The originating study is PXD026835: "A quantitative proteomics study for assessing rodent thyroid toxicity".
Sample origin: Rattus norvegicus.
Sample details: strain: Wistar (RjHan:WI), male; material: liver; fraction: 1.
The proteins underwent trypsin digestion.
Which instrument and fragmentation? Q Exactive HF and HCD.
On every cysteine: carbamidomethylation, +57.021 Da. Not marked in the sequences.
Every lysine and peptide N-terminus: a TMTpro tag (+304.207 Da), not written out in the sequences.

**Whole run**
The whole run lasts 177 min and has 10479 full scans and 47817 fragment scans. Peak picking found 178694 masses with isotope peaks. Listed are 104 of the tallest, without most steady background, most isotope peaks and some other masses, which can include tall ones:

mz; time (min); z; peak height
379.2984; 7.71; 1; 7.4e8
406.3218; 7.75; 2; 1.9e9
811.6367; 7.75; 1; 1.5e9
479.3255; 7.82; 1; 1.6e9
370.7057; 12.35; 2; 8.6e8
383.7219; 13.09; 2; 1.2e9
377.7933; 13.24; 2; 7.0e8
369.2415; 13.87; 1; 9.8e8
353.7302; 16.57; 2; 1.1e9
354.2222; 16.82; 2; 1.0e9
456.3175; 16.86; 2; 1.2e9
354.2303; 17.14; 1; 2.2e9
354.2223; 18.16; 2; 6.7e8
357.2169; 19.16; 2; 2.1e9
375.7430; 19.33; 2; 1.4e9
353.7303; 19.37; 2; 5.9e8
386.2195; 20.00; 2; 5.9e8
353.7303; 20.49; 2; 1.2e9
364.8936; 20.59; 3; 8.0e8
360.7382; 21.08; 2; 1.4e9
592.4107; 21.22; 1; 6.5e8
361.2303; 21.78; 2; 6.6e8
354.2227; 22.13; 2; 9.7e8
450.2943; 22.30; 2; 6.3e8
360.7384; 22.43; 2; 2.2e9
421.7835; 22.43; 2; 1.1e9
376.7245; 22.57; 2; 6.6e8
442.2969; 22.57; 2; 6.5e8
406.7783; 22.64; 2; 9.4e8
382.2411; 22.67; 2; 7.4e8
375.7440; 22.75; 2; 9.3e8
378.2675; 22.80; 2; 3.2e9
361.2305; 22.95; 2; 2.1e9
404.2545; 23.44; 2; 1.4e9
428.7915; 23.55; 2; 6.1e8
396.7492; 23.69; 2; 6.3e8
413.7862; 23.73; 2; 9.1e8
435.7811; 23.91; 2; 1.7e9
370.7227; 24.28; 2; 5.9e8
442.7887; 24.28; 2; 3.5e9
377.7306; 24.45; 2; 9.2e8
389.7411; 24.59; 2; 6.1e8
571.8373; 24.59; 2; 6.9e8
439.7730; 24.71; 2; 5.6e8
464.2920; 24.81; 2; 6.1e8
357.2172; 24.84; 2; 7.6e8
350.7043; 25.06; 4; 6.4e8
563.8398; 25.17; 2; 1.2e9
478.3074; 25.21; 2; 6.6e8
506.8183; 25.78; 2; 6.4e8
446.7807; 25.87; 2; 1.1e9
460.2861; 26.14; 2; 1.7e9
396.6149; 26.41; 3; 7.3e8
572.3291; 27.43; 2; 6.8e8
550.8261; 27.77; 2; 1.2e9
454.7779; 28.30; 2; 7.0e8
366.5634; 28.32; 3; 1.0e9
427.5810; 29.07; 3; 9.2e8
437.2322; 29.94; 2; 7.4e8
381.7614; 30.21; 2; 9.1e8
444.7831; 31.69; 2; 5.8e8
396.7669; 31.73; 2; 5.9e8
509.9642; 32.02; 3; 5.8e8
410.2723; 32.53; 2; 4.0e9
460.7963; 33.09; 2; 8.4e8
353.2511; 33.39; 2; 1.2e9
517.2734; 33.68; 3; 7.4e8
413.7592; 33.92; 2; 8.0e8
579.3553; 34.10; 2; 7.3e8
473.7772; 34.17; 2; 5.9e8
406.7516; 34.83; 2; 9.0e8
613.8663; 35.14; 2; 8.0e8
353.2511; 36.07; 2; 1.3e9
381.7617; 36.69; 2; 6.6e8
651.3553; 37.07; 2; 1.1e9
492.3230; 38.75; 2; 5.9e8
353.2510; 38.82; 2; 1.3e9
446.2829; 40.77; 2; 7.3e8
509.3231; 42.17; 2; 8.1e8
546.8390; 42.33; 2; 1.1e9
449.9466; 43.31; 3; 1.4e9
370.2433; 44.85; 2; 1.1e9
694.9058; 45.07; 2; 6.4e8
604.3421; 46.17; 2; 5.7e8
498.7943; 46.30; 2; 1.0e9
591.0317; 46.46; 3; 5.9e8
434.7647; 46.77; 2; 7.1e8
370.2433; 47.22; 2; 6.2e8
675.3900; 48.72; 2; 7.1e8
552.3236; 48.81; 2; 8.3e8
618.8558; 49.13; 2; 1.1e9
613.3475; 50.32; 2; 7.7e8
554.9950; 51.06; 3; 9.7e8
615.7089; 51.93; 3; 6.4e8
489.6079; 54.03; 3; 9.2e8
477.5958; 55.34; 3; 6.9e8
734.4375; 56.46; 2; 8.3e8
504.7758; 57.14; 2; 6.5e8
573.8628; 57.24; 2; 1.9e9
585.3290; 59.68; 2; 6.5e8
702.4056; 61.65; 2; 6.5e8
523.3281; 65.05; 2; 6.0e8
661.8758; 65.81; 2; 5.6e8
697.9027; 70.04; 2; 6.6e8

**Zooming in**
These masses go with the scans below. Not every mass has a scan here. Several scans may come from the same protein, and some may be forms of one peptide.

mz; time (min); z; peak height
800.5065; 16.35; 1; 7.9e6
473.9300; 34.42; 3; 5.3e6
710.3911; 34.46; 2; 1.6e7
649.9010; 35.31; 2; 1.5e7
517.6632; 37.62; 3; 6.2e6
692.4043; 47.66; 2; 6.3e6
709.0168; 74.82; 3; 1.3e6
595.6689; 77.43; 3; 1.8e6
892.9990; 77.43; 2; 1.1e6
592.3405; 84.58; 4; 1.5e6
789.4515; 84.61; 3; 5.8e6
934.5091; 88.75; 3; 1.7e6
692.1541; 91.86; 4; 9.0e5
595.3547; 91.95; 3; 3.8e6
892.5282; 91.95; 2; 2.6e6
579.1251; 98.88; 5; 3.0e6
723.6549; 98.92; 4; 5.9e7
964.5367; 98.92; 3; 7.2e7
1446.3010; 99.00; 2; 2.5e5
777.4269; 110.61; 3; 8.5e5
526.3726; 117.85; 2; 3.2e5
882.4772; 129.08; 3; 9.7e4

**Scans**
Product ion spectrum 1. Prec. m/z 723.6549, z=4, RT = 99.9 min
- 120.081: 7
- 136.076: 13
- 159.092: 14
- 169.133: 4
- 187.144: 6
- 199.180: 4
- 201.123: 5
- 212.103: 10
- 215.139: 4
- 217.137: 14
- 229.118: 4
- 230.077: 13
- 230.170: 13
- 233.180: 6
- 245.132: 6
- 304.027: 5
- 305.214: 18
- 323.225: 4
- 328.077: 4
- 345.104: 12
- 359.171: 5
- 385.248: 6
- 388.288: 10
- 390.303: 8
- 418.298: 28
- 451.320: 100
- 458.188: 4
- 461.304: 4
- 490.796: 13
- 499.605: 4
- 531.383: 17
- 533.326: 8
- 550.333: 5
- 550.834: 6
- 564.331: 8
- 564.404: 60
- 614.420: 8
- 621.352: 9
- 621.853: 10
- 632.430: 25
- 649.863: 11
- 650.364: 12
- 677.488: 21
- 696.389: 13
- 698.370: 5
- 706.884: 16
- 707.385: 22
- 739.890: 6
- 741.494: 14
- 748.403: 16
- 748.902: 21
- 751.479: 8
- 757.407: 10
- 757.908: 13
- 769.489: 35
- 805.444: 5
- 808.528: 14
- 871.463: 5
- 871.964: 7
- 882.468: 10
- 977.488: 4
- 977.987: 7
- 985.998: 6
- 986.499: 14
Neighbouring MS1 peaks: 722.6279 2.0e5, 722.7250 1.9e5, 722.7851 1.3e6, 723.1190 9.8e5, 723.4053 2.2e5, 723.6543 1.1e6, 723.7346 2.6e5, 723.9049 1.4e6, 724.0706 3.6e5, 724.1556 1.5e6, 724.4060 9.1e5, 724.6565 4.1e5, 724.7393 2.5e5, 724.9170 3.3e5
Ranking:
  IITHPNFNGNTLDNDIMLIK | 99%
Protein: Trypsin (P00761, Sus scrofa), a common contaminant
Matched peaks:
| m/z | ion |
|---|---|
| 451.320 | y(1) |
| 564.404 | y(2) |
| 677.488 | y(3) |
| 808.528 | y(4) |
| 418.298 | b(1) |
| 531.383 | b(2) |
| 632.430 | b(3) |
| 769.489 | b(4) |
| 385.248 | b(4)²⁺ |
| 490.796 | b(6)²⁺ |
| 564.331 | b(7)²⁺ |
| 621.352 | b(8)²⁺ |
| 649.863 | b(9)²⁺ |
| 706.884 | b(10)²⁺ |
| 757.407 | b(11)²⁺ |
| 871.463 | b(13)²⁺ |
| 985.998 | b(15)²⁺ |
| 614.420 | b(3)-H2O |
| 751.479 | b(4)-H2O |
| 698.370 | b(10)-NH3²⁺ |
| 748.403 | b(11)-H2O²⁺ |
| 805.444 | b(12)-NH3²⁺ |
| 977.488 | b(15)-NH3²⁺ |
| 390.303 | a(1) |
| 741.494 | a(4) |
| 187.144 | internal IT-CO |
| 201.123 | internal LD-CO |
| 212.103 | internal PN |
| 215.139 | internal IT |
| 217.137 | internal IM-CO |
| 229.118 | internal LD |
| 230.077 | internal DN |
| 245.132 | internal IM |
| 345.104 | internal DND |
| 359.171 | internal PNF |
| 458.188 | internal LDND |
| 120.081 | immonium F |
| 305.214 | cleaved tag |
| 621.853 | b(8)²⁺ isotope |
| 650.364 | b(9)²⁺ isotope |
| 707.385 | b(10)²⁺ isotope |
| 748.902 | b(11)-H2O²⁺ isotope |
| 757.908 | b(11)²⁺ isotope |
| 871.964 | b(13)²⁺ isotope |
| 977.987 | b(15)-NH3²⁺ isotope |
| 986.499 | b(15)²⁺ isotope |

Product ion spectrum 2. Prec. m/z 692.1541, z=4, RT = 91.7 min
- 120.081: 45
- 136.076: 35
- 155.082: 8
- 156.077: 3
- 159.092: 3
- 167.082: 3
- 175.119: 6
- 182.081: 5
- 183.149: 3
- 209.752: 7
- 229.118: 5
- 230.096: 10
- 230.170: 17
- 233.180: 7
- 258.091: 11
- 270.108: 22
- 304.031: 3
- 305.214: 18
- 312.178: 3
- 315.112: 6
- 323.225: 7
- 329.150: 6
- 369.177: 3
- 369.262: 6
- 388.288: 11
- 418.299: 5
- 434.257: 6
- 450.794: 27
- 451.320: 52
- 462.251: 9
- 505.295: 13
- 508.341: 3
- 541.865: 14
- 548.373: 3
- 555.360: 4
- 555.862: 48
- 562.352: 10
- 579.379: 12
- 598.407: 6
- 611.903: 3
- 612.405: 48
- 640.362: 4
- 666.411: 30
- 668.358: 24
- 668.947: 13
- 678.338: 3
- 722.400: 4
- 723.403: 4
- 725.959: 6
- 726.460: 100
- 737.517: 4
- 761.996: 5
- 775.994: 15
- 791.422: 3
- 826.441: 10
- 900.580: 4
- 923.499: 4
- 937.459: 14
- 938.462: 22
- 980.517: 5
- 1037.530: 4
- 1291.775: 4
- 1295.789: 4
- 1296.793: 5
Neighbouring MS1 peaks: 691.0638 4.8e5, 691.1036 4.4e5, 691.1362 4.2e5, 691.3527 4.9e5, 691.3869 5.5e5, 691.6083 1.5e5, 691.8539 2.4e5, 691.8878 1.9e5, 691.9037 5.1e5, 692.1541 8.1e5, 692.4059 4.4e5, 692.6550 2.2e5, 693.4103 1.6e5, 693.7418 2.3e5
Ranking:
  KYPLLIDVYAGPCSQK picked at isotope +1 | 99%
Protein: Dipeptidyl peptidase 4 (Dpp4, P14740)
Matched peaks:
| m/z | ion |
|---|---|
| 451.320 | y(1) |
| 579.379 | y(2) |
| 666.411 | y(3) |
| 826.441 | y(4) |
| 923.499 | y(5) |
| 462.251 | y(5)²⁺ |
| 980.517 | y(6) |
| 737.517 | b(1) |
| 369.262 | b(1)²⁺ |
| 900.580 | b(2) |
| 450.794 | b(2)²⁺ |
| 555.862 | b(4)²⁺ |
| 612.405 | b(5)²⁺ |
| 668.947 | b(6)²⁺ |
| 726.460 | b(7)²⁺ |
| 775.994 | b(8)²⁺ |
| 562.352 | y(2)-NH3 |
| 155.082 | internal GP |
| 229.118 | internal ID |
| 230.096 | internal PC-CO |
| 258.091 | internal PC |
| 315.112 | internal GPC |
| 136.076 | immonium Y |
| 305.214 | cleaved tag |

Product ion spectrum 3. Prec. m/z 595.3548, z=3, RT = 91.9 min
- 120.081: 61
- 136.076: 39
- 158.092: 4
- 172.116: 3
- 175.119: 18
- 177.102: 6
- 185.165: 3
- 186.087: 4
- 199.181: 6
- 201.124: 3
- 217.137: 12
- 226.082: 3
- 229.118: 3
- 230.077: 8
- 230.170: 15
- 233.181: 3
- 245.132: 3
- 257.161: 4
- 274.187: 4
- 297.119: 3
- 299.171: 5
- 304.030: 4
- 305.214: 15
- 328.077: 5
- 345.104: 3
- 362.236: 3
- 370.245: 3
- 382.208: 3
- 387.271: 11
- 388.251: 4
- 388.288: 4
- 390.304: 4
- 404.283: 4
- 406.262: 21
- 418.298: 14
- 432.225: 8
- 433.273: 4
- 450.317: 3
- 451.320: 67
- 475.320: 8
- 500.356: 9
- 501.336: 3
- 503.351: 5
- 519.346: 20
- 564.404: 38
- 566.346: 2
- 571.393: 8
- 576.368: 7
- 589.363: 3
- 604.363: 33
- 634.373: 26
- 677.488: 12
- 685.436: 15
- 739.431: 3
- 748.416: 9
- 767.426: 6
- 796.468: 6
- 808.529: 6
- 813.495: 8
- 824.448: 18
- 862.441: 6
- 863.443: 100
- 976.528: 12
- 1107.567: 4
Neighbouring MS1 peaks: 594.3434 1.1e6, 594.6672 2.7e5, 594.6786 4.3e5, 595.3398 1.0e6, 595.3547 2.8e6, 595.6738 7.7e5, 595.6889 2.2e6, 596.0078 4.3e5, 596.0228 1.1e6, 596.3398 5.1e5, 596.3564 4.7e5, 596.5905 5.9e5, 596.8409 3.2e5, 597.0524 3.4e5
Against scan 1, this peptide measures about 1107.55 Da lighter. The peaks in common include scan 1's y(1), y(2), y(3) and y(4).
Ranking:
  TLDNDIMLIK | 99%
Protein: Trypsin (P00761, Sus scrofa), a common contaminant
Matched peaks:
| m/z | ion |
|---|---|
| 451.320 | y(1) |
| 564.404 | y(2) |
| 677.488 | y(3) |
| 808.529 | y(4) |
| 406.262 | b(1) |
| 519.346 | b(2) |
| 634.373 | b(3) |
| 748.416 | b(4) |
| 863.443 | b(5) |
| 976.528 | b(6) |
| 1107.567 | b(7) |
| 501.336 | b(2)-H2O |
| 201.124 | internal LD-CO |
| 217.137 | internal IM-CO |
| 229.118 | internal LD |
| 230.077 | internal DN |
| 245.132 | internal IM |
| 345.104 | internal DND |
| 305.214 | cleaved tag |

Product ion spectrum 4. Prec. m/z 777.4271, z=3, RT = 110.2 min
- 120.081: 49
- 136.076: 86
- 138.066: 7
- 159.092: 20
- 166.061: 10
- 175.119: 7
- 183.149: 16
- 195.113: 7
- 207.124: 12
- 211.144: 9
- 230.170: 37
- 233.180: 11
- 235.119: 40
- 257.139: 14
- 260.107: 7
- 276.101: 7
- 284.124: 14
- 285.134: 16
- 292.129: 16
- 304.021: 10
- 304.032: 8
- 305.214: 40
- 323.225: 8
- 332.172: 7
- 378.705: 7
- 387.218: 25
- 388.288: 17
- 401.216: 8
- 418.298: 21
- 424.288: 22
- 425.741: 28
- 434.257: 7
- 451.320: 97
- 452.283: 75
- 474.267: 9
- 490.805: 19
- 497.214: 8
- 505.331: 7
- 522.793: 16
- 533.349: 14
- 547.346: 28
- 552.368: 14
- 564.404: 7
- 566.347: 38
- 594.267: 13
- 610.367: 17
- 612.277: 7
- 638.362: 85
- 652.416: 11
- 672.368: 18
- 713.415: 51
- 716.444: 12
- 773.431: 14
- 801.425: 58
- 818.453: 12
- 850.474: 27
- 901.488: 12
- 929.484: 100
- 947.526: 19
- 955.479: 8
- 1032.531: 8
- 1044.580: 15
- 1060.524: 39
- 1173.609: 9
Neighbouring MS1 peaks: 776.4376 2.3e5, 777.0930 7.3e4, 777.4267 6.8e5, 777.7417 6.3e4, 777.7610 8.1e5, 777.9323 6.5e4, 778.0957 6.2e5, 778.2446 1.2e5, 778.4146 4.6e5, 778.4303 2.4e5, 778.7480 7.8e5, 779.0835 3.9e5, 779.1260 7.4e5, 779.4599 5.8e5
Ranking:
  FWYQMILPPHFDK | 99%
Protein: Dipeptidyl peptidase 4 (Dpp4, P14740)
Matched peaks:
| m/z | ion |
|---|---|
| 451.320 | y(1) |
| 566.347 | y(2) |
| 713.415 | y(3) |
| 850.474 | y(4) |
| 425.741 | y(4)²⁺ |
| 947.526 | y(5) |
| 474.267 | y(5)²⁺ |
| 1044.580 | y(6) |
| 522.793 | y(6)²⁺ |
| 452.283 | b(1) |
| 638.362 | b(2) |
| 801.425 | b(3) |
| 929.484 | b(4) |
| 1060.524 | b(5) |
| 1173.609 | b(6) |
| 424.288 | a(1) |
| 610.367 | a(2) |
| 773.431 | a(3) |
| 901.488 | a(4) |
| 1032.531 | a(5) |
| 183.149 | internal LP-CO |
| 195.113 | internal PP |
| 207.124 | internal PH-CO |
| 211.144 | internal LP |
| 235.119 | internal PH |
| 257.139 | internal HF-CO |
| 260.107 | internal QM |
| 285.134 | internal HF |
| 292.129 | internal YQ |
| 332.172 | internal PPH |
| 497.214 | internal PHFD |
| 594.267 | internal PPHFD |
| 120.081 | immonium F |
| 136.076 | immonium Y |
| 159.092 | immonium W |
| 305.214 | cleaved tag |

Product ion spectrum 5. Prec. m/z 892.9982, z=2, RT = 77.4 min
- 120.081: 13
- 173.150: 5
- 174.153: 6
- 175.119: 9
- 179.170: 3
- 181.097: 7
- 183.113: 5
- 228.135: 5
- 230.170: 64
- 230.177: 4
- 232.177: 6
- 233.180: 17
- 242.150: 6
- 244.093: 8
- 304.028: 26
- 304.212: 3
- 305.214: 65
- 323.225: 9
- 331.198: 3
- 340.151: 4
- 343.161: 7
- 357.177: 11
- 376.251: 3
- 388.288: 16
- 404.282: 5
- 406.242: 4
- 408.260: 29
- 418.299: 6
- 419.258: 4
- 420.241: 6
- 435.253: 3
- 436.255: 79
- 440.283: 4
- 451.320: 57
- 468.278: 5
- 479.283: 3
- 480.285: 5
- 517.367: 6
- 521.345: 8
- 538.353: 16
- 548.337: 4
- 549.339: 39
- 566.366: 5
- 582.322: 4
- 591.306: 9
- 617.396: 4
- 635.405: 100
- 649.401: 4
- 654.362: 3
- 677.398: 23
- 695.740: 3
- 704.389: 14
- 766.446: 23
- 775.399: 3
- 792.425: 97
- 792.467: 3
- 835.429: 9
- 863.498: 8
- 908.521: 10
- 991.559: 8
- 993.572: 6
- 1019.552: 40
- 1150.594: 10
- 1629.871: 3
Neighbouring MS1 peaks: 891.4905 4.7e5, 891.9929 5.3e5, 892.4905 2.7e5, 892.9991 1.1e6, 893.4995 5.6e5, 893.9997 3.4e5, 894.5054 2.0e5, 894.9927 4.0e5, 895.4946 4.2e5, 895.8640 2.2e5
Ranking:
  MLQDVQMPSK | 99%
Protein: Dipeptidyl peptidase 4 (Dpp4, P14740)
Matched peaks:
| m/z | ion |
|---|---|
| 451.320 | y(1) |
| 538.353 | y(2) |
| 635.405 | y(3) |
| 766.446 | y(4) |
| 993.572 | y(6) |
| 436.255 | b(1) |
| 549.339 | b(2) |
| 677.398 | b(3) |
| 792.425 | b(4) |
| 1019.552 | b(6) |
| 1150.594 | b(7) |
| 617.396 | y(3)-H2O |
| 775.399 | b(4)-NH3 |
| 408.260 | a(1) |
| 521.345 | a(2) |
| 649.401 | a(3) |
| 991.559 | a(6) |
| 228.135 | internal VQ |
| 242.150 | internal LQ |
| 244.093 | internal QD |
| 343.161 | internal QDV |
| 357.177 | internal LQD |
| 305.214 | cleaved tag |

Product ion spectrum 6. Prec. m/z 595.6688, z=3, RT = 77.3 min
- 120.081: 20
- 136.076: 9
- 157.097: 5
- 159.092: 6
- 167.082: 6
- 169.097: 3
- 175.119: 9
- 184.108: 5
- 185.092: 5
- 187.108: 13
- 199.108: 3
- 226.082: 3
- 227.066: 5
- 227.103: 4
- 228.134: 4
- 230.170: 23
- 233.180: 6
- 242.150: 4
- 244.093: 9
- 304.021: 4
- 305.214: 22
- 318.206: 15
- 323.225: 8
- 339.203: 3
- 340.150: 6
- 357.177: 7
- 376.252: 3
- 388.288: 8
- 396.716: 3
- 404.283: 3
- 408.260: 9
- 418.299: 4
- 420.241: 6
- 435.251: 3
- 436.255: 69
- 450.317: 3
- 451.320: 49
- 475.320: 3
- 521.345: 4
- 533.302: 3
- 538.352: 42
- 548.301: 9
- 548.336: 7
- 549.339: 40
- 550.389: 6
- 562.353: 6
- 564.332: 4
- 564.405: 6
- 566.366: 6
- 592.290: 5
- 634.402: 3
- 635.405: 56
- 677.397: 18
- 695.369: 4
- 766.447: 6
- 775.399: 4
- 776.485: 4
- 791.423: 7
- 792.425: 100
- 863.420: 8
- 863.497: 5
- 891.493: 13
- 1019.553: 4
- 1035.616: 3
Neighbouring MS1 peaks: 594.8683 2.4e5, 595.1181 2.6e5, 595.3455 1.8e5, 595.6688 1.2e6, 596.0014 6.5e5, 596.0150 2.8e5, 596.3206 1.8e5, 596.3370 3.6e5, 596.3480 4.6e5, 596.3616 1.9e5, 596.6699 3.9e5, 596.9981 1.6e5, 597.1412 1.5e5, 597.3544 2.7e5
The same neutral mass as scan 5, at another charge and at about the same time. Recurring here: that scan's b(2), b(3), b(4), b(6), y(1), y(2), y(3) and y(4).
Ranking:
  MLQDVQMPSK | 99%
Protein: Dipeptidyl peptidase 4 (Dpp4, P14740)
Matched peaks:
| m/z | ion |
|---|---|
| 451.320 | y(1) |
| 538.352 | y(2) |
| 635.405 | y(3) |
| 318.206 | y(3)²⁺ |
| 766.447 | y(4) |
| 436.255 | b(1) |
| 549.339 | b(2) |
| 677.397 | b(3) |
| 792.425 | b(4) |
| 891.493 | b(5) |
| 1019.553 | b(6) |
| 775.399 | b(4)-NH3 |
| 408.260 | a(1) |
| 521.345 | a(2) |
| 863.497 | a(5) |
| 157.097 | internal PS-CO |
| 167.082 | internal PS-H2O |
| 185.092 | internal PS |
| 228.134 | internal VQ |
| 242.150 | internal LQ |
| 244.093 | internal QD |
| 357.177 | internal LQD |
| 305.214 | cleaved tag |

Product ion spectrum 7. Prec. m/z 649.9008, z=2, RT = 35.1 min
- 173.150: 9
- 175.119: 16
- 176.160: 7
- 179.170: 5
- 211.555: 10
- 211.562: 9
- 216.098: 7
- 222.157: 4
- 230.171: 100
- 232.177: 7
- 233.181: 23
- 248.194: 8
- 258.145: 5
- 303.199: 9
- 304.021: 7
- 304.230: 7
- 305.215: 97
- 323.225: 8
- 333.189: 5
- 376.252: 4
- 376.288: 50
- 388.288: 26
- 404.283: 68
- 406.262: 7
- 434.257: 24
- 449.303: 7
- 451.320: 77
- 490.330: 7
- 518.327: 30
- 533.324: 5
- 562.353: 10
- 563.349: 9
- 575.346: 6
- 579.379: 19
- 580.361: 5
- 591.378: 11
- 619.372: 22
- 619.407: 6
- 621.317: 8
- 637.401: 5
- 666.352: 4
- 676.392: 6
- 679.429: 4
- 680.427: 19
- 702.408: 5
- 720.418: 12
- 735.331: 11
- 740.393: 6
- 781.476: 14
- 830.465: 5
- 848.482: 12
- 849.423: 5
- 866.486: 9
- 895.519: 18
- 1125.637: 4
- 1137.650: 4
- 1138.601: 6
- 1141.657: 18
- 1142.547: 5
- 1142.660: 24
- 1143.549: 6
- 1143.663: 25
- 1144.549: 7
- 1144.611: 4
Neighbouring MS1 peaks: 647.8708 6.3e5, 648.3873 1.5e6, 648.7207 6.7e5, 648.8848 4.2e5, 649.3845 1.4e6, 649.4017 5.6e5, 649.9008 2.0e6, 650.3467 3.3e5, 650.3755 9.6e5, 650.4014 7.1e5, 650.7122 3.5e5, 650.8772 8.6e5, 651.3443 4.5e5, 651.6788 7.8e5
Ranking: no reliable match

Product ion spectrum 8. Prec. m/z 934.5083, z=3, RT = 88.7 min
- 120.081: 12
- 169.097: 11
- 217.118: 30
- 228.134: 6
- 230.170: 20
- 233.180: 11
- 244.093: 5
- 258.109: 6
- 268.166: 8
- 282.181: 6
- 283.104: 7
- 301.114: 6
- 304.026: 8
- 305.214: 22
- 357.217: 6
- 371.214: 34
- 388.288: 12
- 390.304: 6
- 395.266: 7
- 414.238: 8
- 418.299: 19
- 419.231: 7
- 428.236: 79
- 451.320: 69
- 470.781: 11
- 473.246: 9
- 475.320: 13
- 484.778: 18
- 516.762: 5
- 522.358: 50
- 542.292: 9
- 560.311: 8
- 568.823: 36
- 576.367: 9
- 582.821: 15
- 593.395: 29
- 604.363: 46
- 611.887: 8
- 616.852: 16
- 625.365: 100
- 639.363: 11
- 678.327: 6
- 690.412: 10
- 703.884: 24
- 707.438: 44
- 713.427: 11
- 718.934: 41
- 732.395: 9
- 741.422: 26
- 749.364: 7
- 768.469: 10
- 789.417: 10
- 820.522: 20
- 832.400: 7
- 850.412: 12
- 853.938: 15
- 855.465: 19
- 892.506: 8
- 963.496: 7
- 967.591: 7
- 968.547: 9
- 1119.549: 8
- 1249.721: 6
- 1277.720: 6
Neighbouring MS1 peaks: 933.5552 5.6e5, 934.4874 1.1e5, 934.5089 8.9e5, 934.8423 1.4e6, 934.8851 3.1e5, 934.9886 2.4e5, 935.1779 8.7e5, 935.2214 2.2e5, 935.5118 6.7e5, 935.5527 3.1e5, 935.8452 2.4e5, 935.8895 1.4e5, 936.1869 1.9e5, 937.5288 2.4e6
Ranking:
  LGEHNID[-18.0106]VLEGNEQFINAAK | 70%
Protein: Trypsin (P00761, Sus scrofa), a common contaminant, if the peptide is right
Matched peaks:
| m/z | ion |
|---|---|
| 451.320 | y(1) |
| 522.358 | y(2) |
| 593.395 | y(3) |
| 707.438 | y(4) |
| 820.522 | y(5) |
| 967.591 | y(6) |
| 418.299 | b(1) |
| 475.320 | b(2) |
| 604.363 | b(3) |
| 741.422 | b(4) |
| 371.214 | b(4)²⁺ |
| 855.465 | b(5) |
| 428.236 | b(5)²⁺ |
| 968.547 | b(6) |
| 484.778 | b(6)²⁺ |
| 582.821 | b(8)²⁺ |
| 1277.720 | b(9) |
| 639.363 | b(9)²⁺ |
| 703.884 | b(10)²⁺ |
| 732.395 | b(11)²⁺ |
| 789.417 | b(12)²⁺ |
| 853.938 | b(13)²⁺ |
| 690.412 | y(4)-NH3 |
| 419.231 | b(5)-H2O²⁺ |
| 390.304 | a(1) |
| 576.367 | a(3) |
| 713.427 | a(4) |
| 1249.721 | a(9) |
| 228.134 | internal NI |
| 244.093 | internal NE |
| 258.109 | internal EQ |
| 283.104 | internal EGN-H2O |
| 301.114 | internal EGN |
| 120.081 | immonium F |
| 305.214 | cleaved tag |

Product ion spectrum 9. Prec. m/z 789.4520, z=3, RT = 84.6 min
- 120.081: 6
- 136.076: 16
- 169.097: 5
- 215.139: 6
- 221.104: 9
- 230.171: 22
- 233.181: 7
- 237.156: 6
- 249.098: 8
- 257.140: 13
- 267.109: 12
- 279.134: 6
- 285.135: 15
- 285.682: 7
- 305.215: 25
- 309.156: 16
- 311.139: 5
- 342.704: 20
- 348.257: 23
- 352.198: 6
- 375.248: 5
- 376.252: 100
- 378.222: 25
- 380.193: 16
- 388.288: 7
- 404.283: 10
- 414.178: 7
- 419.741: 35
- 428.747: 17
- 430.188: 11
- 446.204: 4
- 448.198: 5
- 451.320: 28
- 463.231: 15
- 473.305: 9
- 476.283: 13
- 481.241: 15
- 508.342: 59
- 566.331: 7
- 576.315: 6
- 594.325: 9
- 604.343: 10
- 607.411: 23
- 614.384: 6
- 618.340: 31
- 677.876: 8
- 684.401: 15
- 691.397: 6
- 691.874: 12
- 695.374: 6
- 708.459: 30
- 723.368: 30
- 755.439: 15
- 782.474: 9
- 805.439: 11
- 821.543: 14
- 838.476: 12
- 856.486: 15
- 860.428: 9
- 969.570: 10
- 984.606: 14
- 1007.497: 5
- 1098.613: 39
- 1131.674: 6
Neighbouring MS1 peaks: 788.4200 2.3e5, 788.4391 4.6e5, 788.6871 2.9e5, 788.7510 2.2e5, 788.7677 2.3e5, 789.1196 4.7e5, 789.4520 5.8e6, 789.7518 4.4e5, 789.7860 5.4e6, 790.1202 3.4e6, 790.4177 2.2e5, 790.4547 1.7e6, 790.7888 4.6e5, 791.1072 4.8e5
Ranking:
  APPNATLEHFYLTVGK | 99%
Protein: Ceramide synthase 2 (Cers2, G3V8V4)
Matched peaks:
| m/z | ion |
|---|---|
| 451.320 | y(1) |
| 508.342 | y(2) |
| 607.411 | y(3) |
| 708.459 | y(4) |
| 821.543 | y(5) |
| 984.606 | y(6) |
| 1131.674 | y(7) |
| 376.252 | b(1) |
| 473.305 | b(2) |
| 684.401 | b(4) |
| 755.439 | b(5) |
| 856.486 | b(6) |
| 969.570 | b(7) |
| 1098.613 | b(8) |
| 618.340 | b(9)²⁺ |
| 691.874 | b(10)²⁺ |
| 838.476 | b(6)-H2O |
| 348.257 | a(1) |
| 215.139 | internal TL |
| 249.098 | internal EH-H2O |
| 257.140 | internal HF-CO |
| 267.109 | internal EH |
| 285.135 | internal HF |
| 309.156 | internal PPN |
| 311.139 | internal FY |
| 380.193 | internal LEH |
| 414.178 | internal EHF |
| 448.198 | internal HFY |
| 481.241 | internal TLEH |
| 594.325 | internal PPNATL |
| 120.081 | immonium F |
| 136.076 | immonium Y |
| 305.215 | cleaved tag |

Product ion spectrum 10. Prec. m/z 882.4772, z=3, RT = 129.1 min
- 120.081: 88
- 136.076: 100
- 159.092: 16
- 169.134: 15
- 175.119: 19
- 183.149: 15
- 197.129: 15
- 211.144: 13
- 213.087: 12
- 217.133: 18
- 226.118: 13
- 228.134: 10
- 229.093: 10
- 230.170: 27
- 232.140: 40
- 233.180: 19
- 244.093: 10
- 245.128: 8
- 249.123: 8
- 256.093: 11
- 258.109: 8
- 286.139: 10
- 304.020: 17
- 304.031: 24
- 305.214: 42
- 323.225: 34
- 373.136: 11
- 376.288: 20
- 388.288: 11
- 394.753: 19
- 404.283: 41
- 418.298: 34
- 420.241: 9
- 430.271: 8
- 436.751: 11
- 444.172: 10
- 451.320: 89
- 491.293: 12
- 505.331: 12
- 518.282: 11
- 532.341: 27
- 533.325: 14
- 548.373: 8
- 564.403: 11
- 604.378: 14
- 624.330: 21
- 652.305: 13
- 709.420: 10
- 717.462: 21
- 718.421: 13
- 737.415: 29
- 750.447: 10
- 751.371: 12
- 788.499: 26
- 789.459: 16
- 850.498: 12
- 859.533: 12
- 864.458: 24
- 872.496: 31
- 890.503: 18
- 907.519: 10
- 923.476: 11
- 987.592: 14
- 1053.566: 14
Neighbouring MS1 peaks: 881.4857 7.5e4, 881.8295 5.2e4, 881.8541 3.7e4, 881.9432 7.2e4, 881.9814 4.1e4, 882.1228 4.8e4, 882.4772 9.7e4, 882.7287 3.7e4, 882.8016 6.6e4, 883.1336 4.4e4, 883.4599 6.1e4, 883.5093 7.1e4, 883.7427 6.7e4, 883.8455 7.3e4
Ranking:
  LNWATYLASTENIIVASFDGR | 90%
Protein: Dipeptidyl peptidase 4 (Dpp4, P14740)
Matched peaks:
| m/z | ion |
|---|---|
| 175.119 | y(1) |
| 232.140 | y(2) |
| 652.305 | y(6) |
| 751.371 | y(7) |
| 864.458 | y(8) |
| 418.298 | b(1) |
| 532.341 | b(2) |
| 718.421 | b(3) |
| 789.459 | b(4) |
| 890.503 | b(5) |
| 1053.566 | b(6) |
| 872.496 | b(5)-H2O |
| 120.081 | immonium F |
| 136.076 | immonium Y |
| 159.092 | immonium W |
| 305.214 | cleaved tag |

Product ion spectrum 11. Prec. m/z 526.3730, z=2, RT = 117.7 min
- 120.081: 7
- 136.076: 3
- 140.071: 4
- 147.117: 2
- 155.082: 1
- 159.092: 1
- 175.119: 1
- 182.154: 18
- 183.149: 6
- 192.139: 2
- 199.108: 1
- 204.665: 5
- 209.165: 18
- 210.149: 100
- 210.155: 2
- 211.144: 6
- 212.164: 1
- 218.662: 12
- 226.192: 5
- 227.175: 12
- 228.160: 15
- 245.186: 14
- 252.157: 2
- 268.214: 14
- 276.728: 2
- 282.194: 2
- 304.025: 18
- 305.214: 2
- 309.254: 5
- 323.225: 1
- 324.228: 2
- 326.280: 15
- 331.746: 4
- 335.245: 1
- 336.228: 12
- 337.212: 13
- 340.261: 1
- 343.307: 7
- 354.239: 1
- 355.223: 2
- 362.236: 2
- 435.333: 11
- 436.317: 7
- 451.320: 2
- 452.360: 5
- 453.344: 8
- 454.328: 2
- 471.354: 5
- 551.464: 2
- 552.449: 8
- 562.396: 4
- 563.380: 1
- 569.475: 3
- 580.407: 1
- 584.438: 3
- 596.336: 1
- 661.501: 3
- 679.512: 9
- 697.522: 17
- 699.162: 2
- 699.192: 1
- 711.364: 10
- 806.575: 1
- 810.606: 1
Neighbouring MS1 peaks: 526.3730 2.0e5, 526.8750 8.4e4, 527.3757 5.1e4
Ranking: unknown

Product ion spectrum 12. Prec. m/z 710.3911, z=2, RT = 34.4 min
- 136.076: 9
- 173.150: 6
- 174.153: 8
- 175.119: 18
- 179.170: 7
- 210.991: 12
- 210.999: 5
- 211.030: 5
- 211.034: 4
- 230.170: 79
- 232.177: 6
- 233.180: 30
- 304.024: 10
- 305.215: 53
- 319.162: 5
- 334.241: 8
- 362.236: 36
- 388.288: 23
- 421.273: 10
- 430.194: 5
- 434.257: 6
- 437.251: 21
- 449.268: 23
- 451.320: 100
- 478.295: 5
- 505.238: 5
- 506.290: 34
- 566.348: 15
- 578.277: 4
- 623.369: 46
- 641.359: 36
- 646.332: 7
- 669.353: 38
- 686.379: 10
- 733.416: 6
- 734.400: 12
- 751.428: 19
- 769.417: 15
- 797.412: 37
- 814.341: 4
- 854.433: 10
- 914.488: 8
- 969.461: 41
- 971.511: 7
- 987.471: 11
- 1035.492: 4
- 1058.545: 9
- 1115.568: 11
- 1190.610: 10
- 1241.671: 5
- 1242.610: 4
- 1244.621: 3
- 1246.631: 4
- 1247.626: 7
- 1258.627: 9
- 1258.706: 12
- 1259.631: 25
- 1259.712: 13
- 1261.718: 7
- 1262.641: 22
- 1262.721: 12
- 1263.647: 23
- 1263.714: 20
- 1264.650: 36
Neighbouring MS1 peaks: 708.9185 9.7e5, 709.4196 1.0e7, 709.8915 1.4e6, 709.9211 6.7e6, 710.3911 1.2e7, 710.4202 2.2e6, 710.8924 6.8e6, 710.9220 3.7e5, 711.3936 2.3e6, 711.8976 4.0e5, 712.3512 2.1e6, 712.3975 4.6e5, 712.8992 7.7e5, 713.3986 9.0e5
Ranking:
  GSGYQGDK | 99%
Protein: Dipeptidyl peptidase 4 (Dpp4, P14740)
Matched peaks:
| m/z | ion |
|---|---|
| 451.320 | y(1) |
| 566.348 | y(2) |
| 623.369 | y(3) |
| 751.428 | y(4) |
| 914.488 | y(5) |
| 971.511 | y(6) |
| 1058.545 | y(7) |
| 362.236 | b(1) |
| 449.268 | b(2) |
| 506.290 | b(3) |
| 669.353 | b(4) |
| 797.412 | b(5) |
| 854.433 | b(6) |
| 969.461 | b(7) |
| 733.416 | y(4)-H2O |
| 734.400 | y(4)-NH3 |
| 334.241 | a(1) |
| 421.273 | a(2) |
| 478.295 | a(3) |
| 641.359 | a(4) |
| 769.417 | a(5) |
| 136.076 | immonium Y |
| 305.215 | cleaved tag |

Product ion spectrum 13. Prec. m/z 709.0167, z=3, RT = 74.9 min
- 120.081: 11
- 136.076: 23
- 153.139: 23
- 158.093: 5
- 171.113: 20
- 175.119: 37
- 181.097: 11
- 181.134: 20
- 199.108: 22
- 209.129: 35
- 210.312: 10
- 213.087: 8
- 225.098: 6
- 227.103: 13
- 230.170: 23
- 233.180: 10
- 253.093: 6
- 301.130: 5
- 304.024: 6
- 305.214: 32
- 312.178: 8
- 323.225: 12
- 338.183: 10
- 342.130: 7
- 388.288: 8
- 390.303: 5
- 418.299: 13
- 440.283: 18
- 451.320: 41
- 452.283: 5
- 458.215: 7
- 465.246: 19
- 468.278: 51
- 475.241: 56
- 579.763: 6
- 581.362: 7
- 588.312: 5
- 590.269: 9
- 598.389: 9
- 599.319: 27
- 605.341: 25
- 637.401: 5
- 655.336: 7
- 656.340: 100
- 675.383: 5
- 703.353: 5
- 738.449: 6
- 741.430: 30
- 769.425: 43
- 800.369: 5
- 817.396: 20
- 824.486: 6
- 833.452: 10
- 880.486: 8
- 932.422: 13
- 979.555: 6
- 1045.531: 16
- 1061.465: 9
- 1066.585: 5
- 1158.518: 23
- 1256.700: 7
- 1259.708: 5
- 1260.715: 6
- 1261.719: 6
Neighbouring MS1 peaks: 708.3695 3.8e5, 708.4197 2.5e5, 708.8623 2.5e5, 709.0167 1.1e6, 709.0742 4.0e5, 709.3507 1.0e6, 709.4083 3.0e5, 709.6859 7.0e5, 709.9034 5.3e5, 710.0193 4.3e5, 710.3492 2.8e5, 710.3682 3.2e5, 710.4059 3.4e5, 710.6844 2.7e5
Ranking:
  YMGLPTPEDNLDHYR | 99%
Protein: Dipeptidyl peptidase 4 (Dpp4, P14740)
Matched peaks:
| m/z | ion |
|---|---|
| 175.119 | y(1) |
| 338.183 | y(2) |
| 475.241 | y(3) |
| 590.269 | y(4) |
| 703.353 | y(5) |
| 817.396 | y(6) |
| 932.422 | y(7) |
| 1061.465 | y(8) |
| 1158.518 | y(9) |
| 579.763 | y(9)²⁺ |
| 468.278 | b(1) |
| 599.319 | b(2) |
| 656.340 | b(3) |
| 769.425 | b(4) |
| 158.093 | y(1)-NH3 |
| 458.215 | y(3)-NH3 |
| 800.369 | y(6)-NH3 |
| 440.283 | a(1) |
| 741.430 | a(4) |
| 171.113 | internal GL |
| 181.097 | internal PT-H2O |
| 199.108 | internal PT |
| 225.098 | internal DH-CO |
| 227.103 | internal PE |
| 253.093 | internal DH |
| 301.130 | internal HY |
| 342.130 | internal PED |
| 136.076 | immonium Y |
| 305.214 | cleaved tag |

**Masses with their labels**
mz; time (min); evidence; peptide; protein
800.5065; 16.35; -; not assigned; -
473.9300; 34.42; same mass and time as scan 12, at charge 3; GSGYQGDK; Dpp4
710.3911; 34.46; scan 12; GSGYQGDK; Dpp4
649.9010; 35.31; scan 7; not assigned; -
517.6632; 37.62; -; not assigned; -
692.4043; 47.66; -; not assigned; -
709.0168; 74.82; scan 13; YMGLPTPEDNLDHYR; Dpp4
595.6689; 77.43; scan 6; MLQDVQMPSK; Dpp4
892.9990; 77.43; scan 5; MLQDVQMPSK; Dpp4
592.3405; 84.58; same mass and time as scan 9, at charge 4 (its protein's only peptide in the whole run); APPNATLEHFYLTVGK; Cers2 (rests on one peptide)
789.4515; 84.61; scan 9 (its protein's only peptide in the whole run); APPNATLEHFYLTVGK; Cers2 (rests on one peptide)
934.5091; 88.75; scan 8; LGEHNID[-18.0106]VLEGNEQFINAAK (uncertain); Trypsin (P00761) of Sus scrofa, a contaminant, if the peptide is right
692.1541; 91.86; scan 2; KYPLLIDVYAGPCSQK picked at isotope +1; Dpp4
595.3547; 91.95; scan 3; TLDNDIMLIK; Trypsin (P00761) of Sus scrofa, a contaminant
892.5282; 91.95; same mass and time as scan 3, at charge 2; TLDNDIMLIK; Trypsin (P00761) of Sus scrofa, a contaminant
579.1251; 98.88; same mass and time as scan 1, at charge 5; IITHPNFNGNTLDNDIMLIK; Trypsin (P00761) of Sus scrofa, a contaminant
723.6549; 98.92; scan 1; IITHPNFNGNTLDNDIMLIK; Trypsin (P00761) of Sus scrofa, a contaminant
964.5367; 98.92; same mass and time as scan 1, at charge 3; IITHPNFNGNTLDNDIMLIK; Trypsin (P00761) of Sus scrofa, a contaminant
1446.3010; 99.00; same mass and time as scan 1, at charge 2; IITHPNFNGNTLDNDIMLIK; Trypsin (P00761) of Sus scrofa, a contaminant
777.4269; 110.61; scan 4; FWYQMILPPHFDK; Dpp4
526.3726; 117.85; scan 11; not assigned; -
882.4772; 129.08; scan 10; LNWATYLASTENIIVASFDGR; Dpp4

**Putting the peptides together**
- Scans 1 and 3: 2 peptides of Trypsin (P00761, Sus scrofa), a common contaminant. These scans cover residues 78-97 of its 231 residues. Scan 8 may belong here too.
- Scans 2, 4, 5, 6, 10, 12 and 13: 6 peptides of Dipeptidyl peptidase 4 (Dpp4, P14740). These scans cover residues 504-513, 525-537, 540-555, 562-590 and 671-685 of its 767 residues.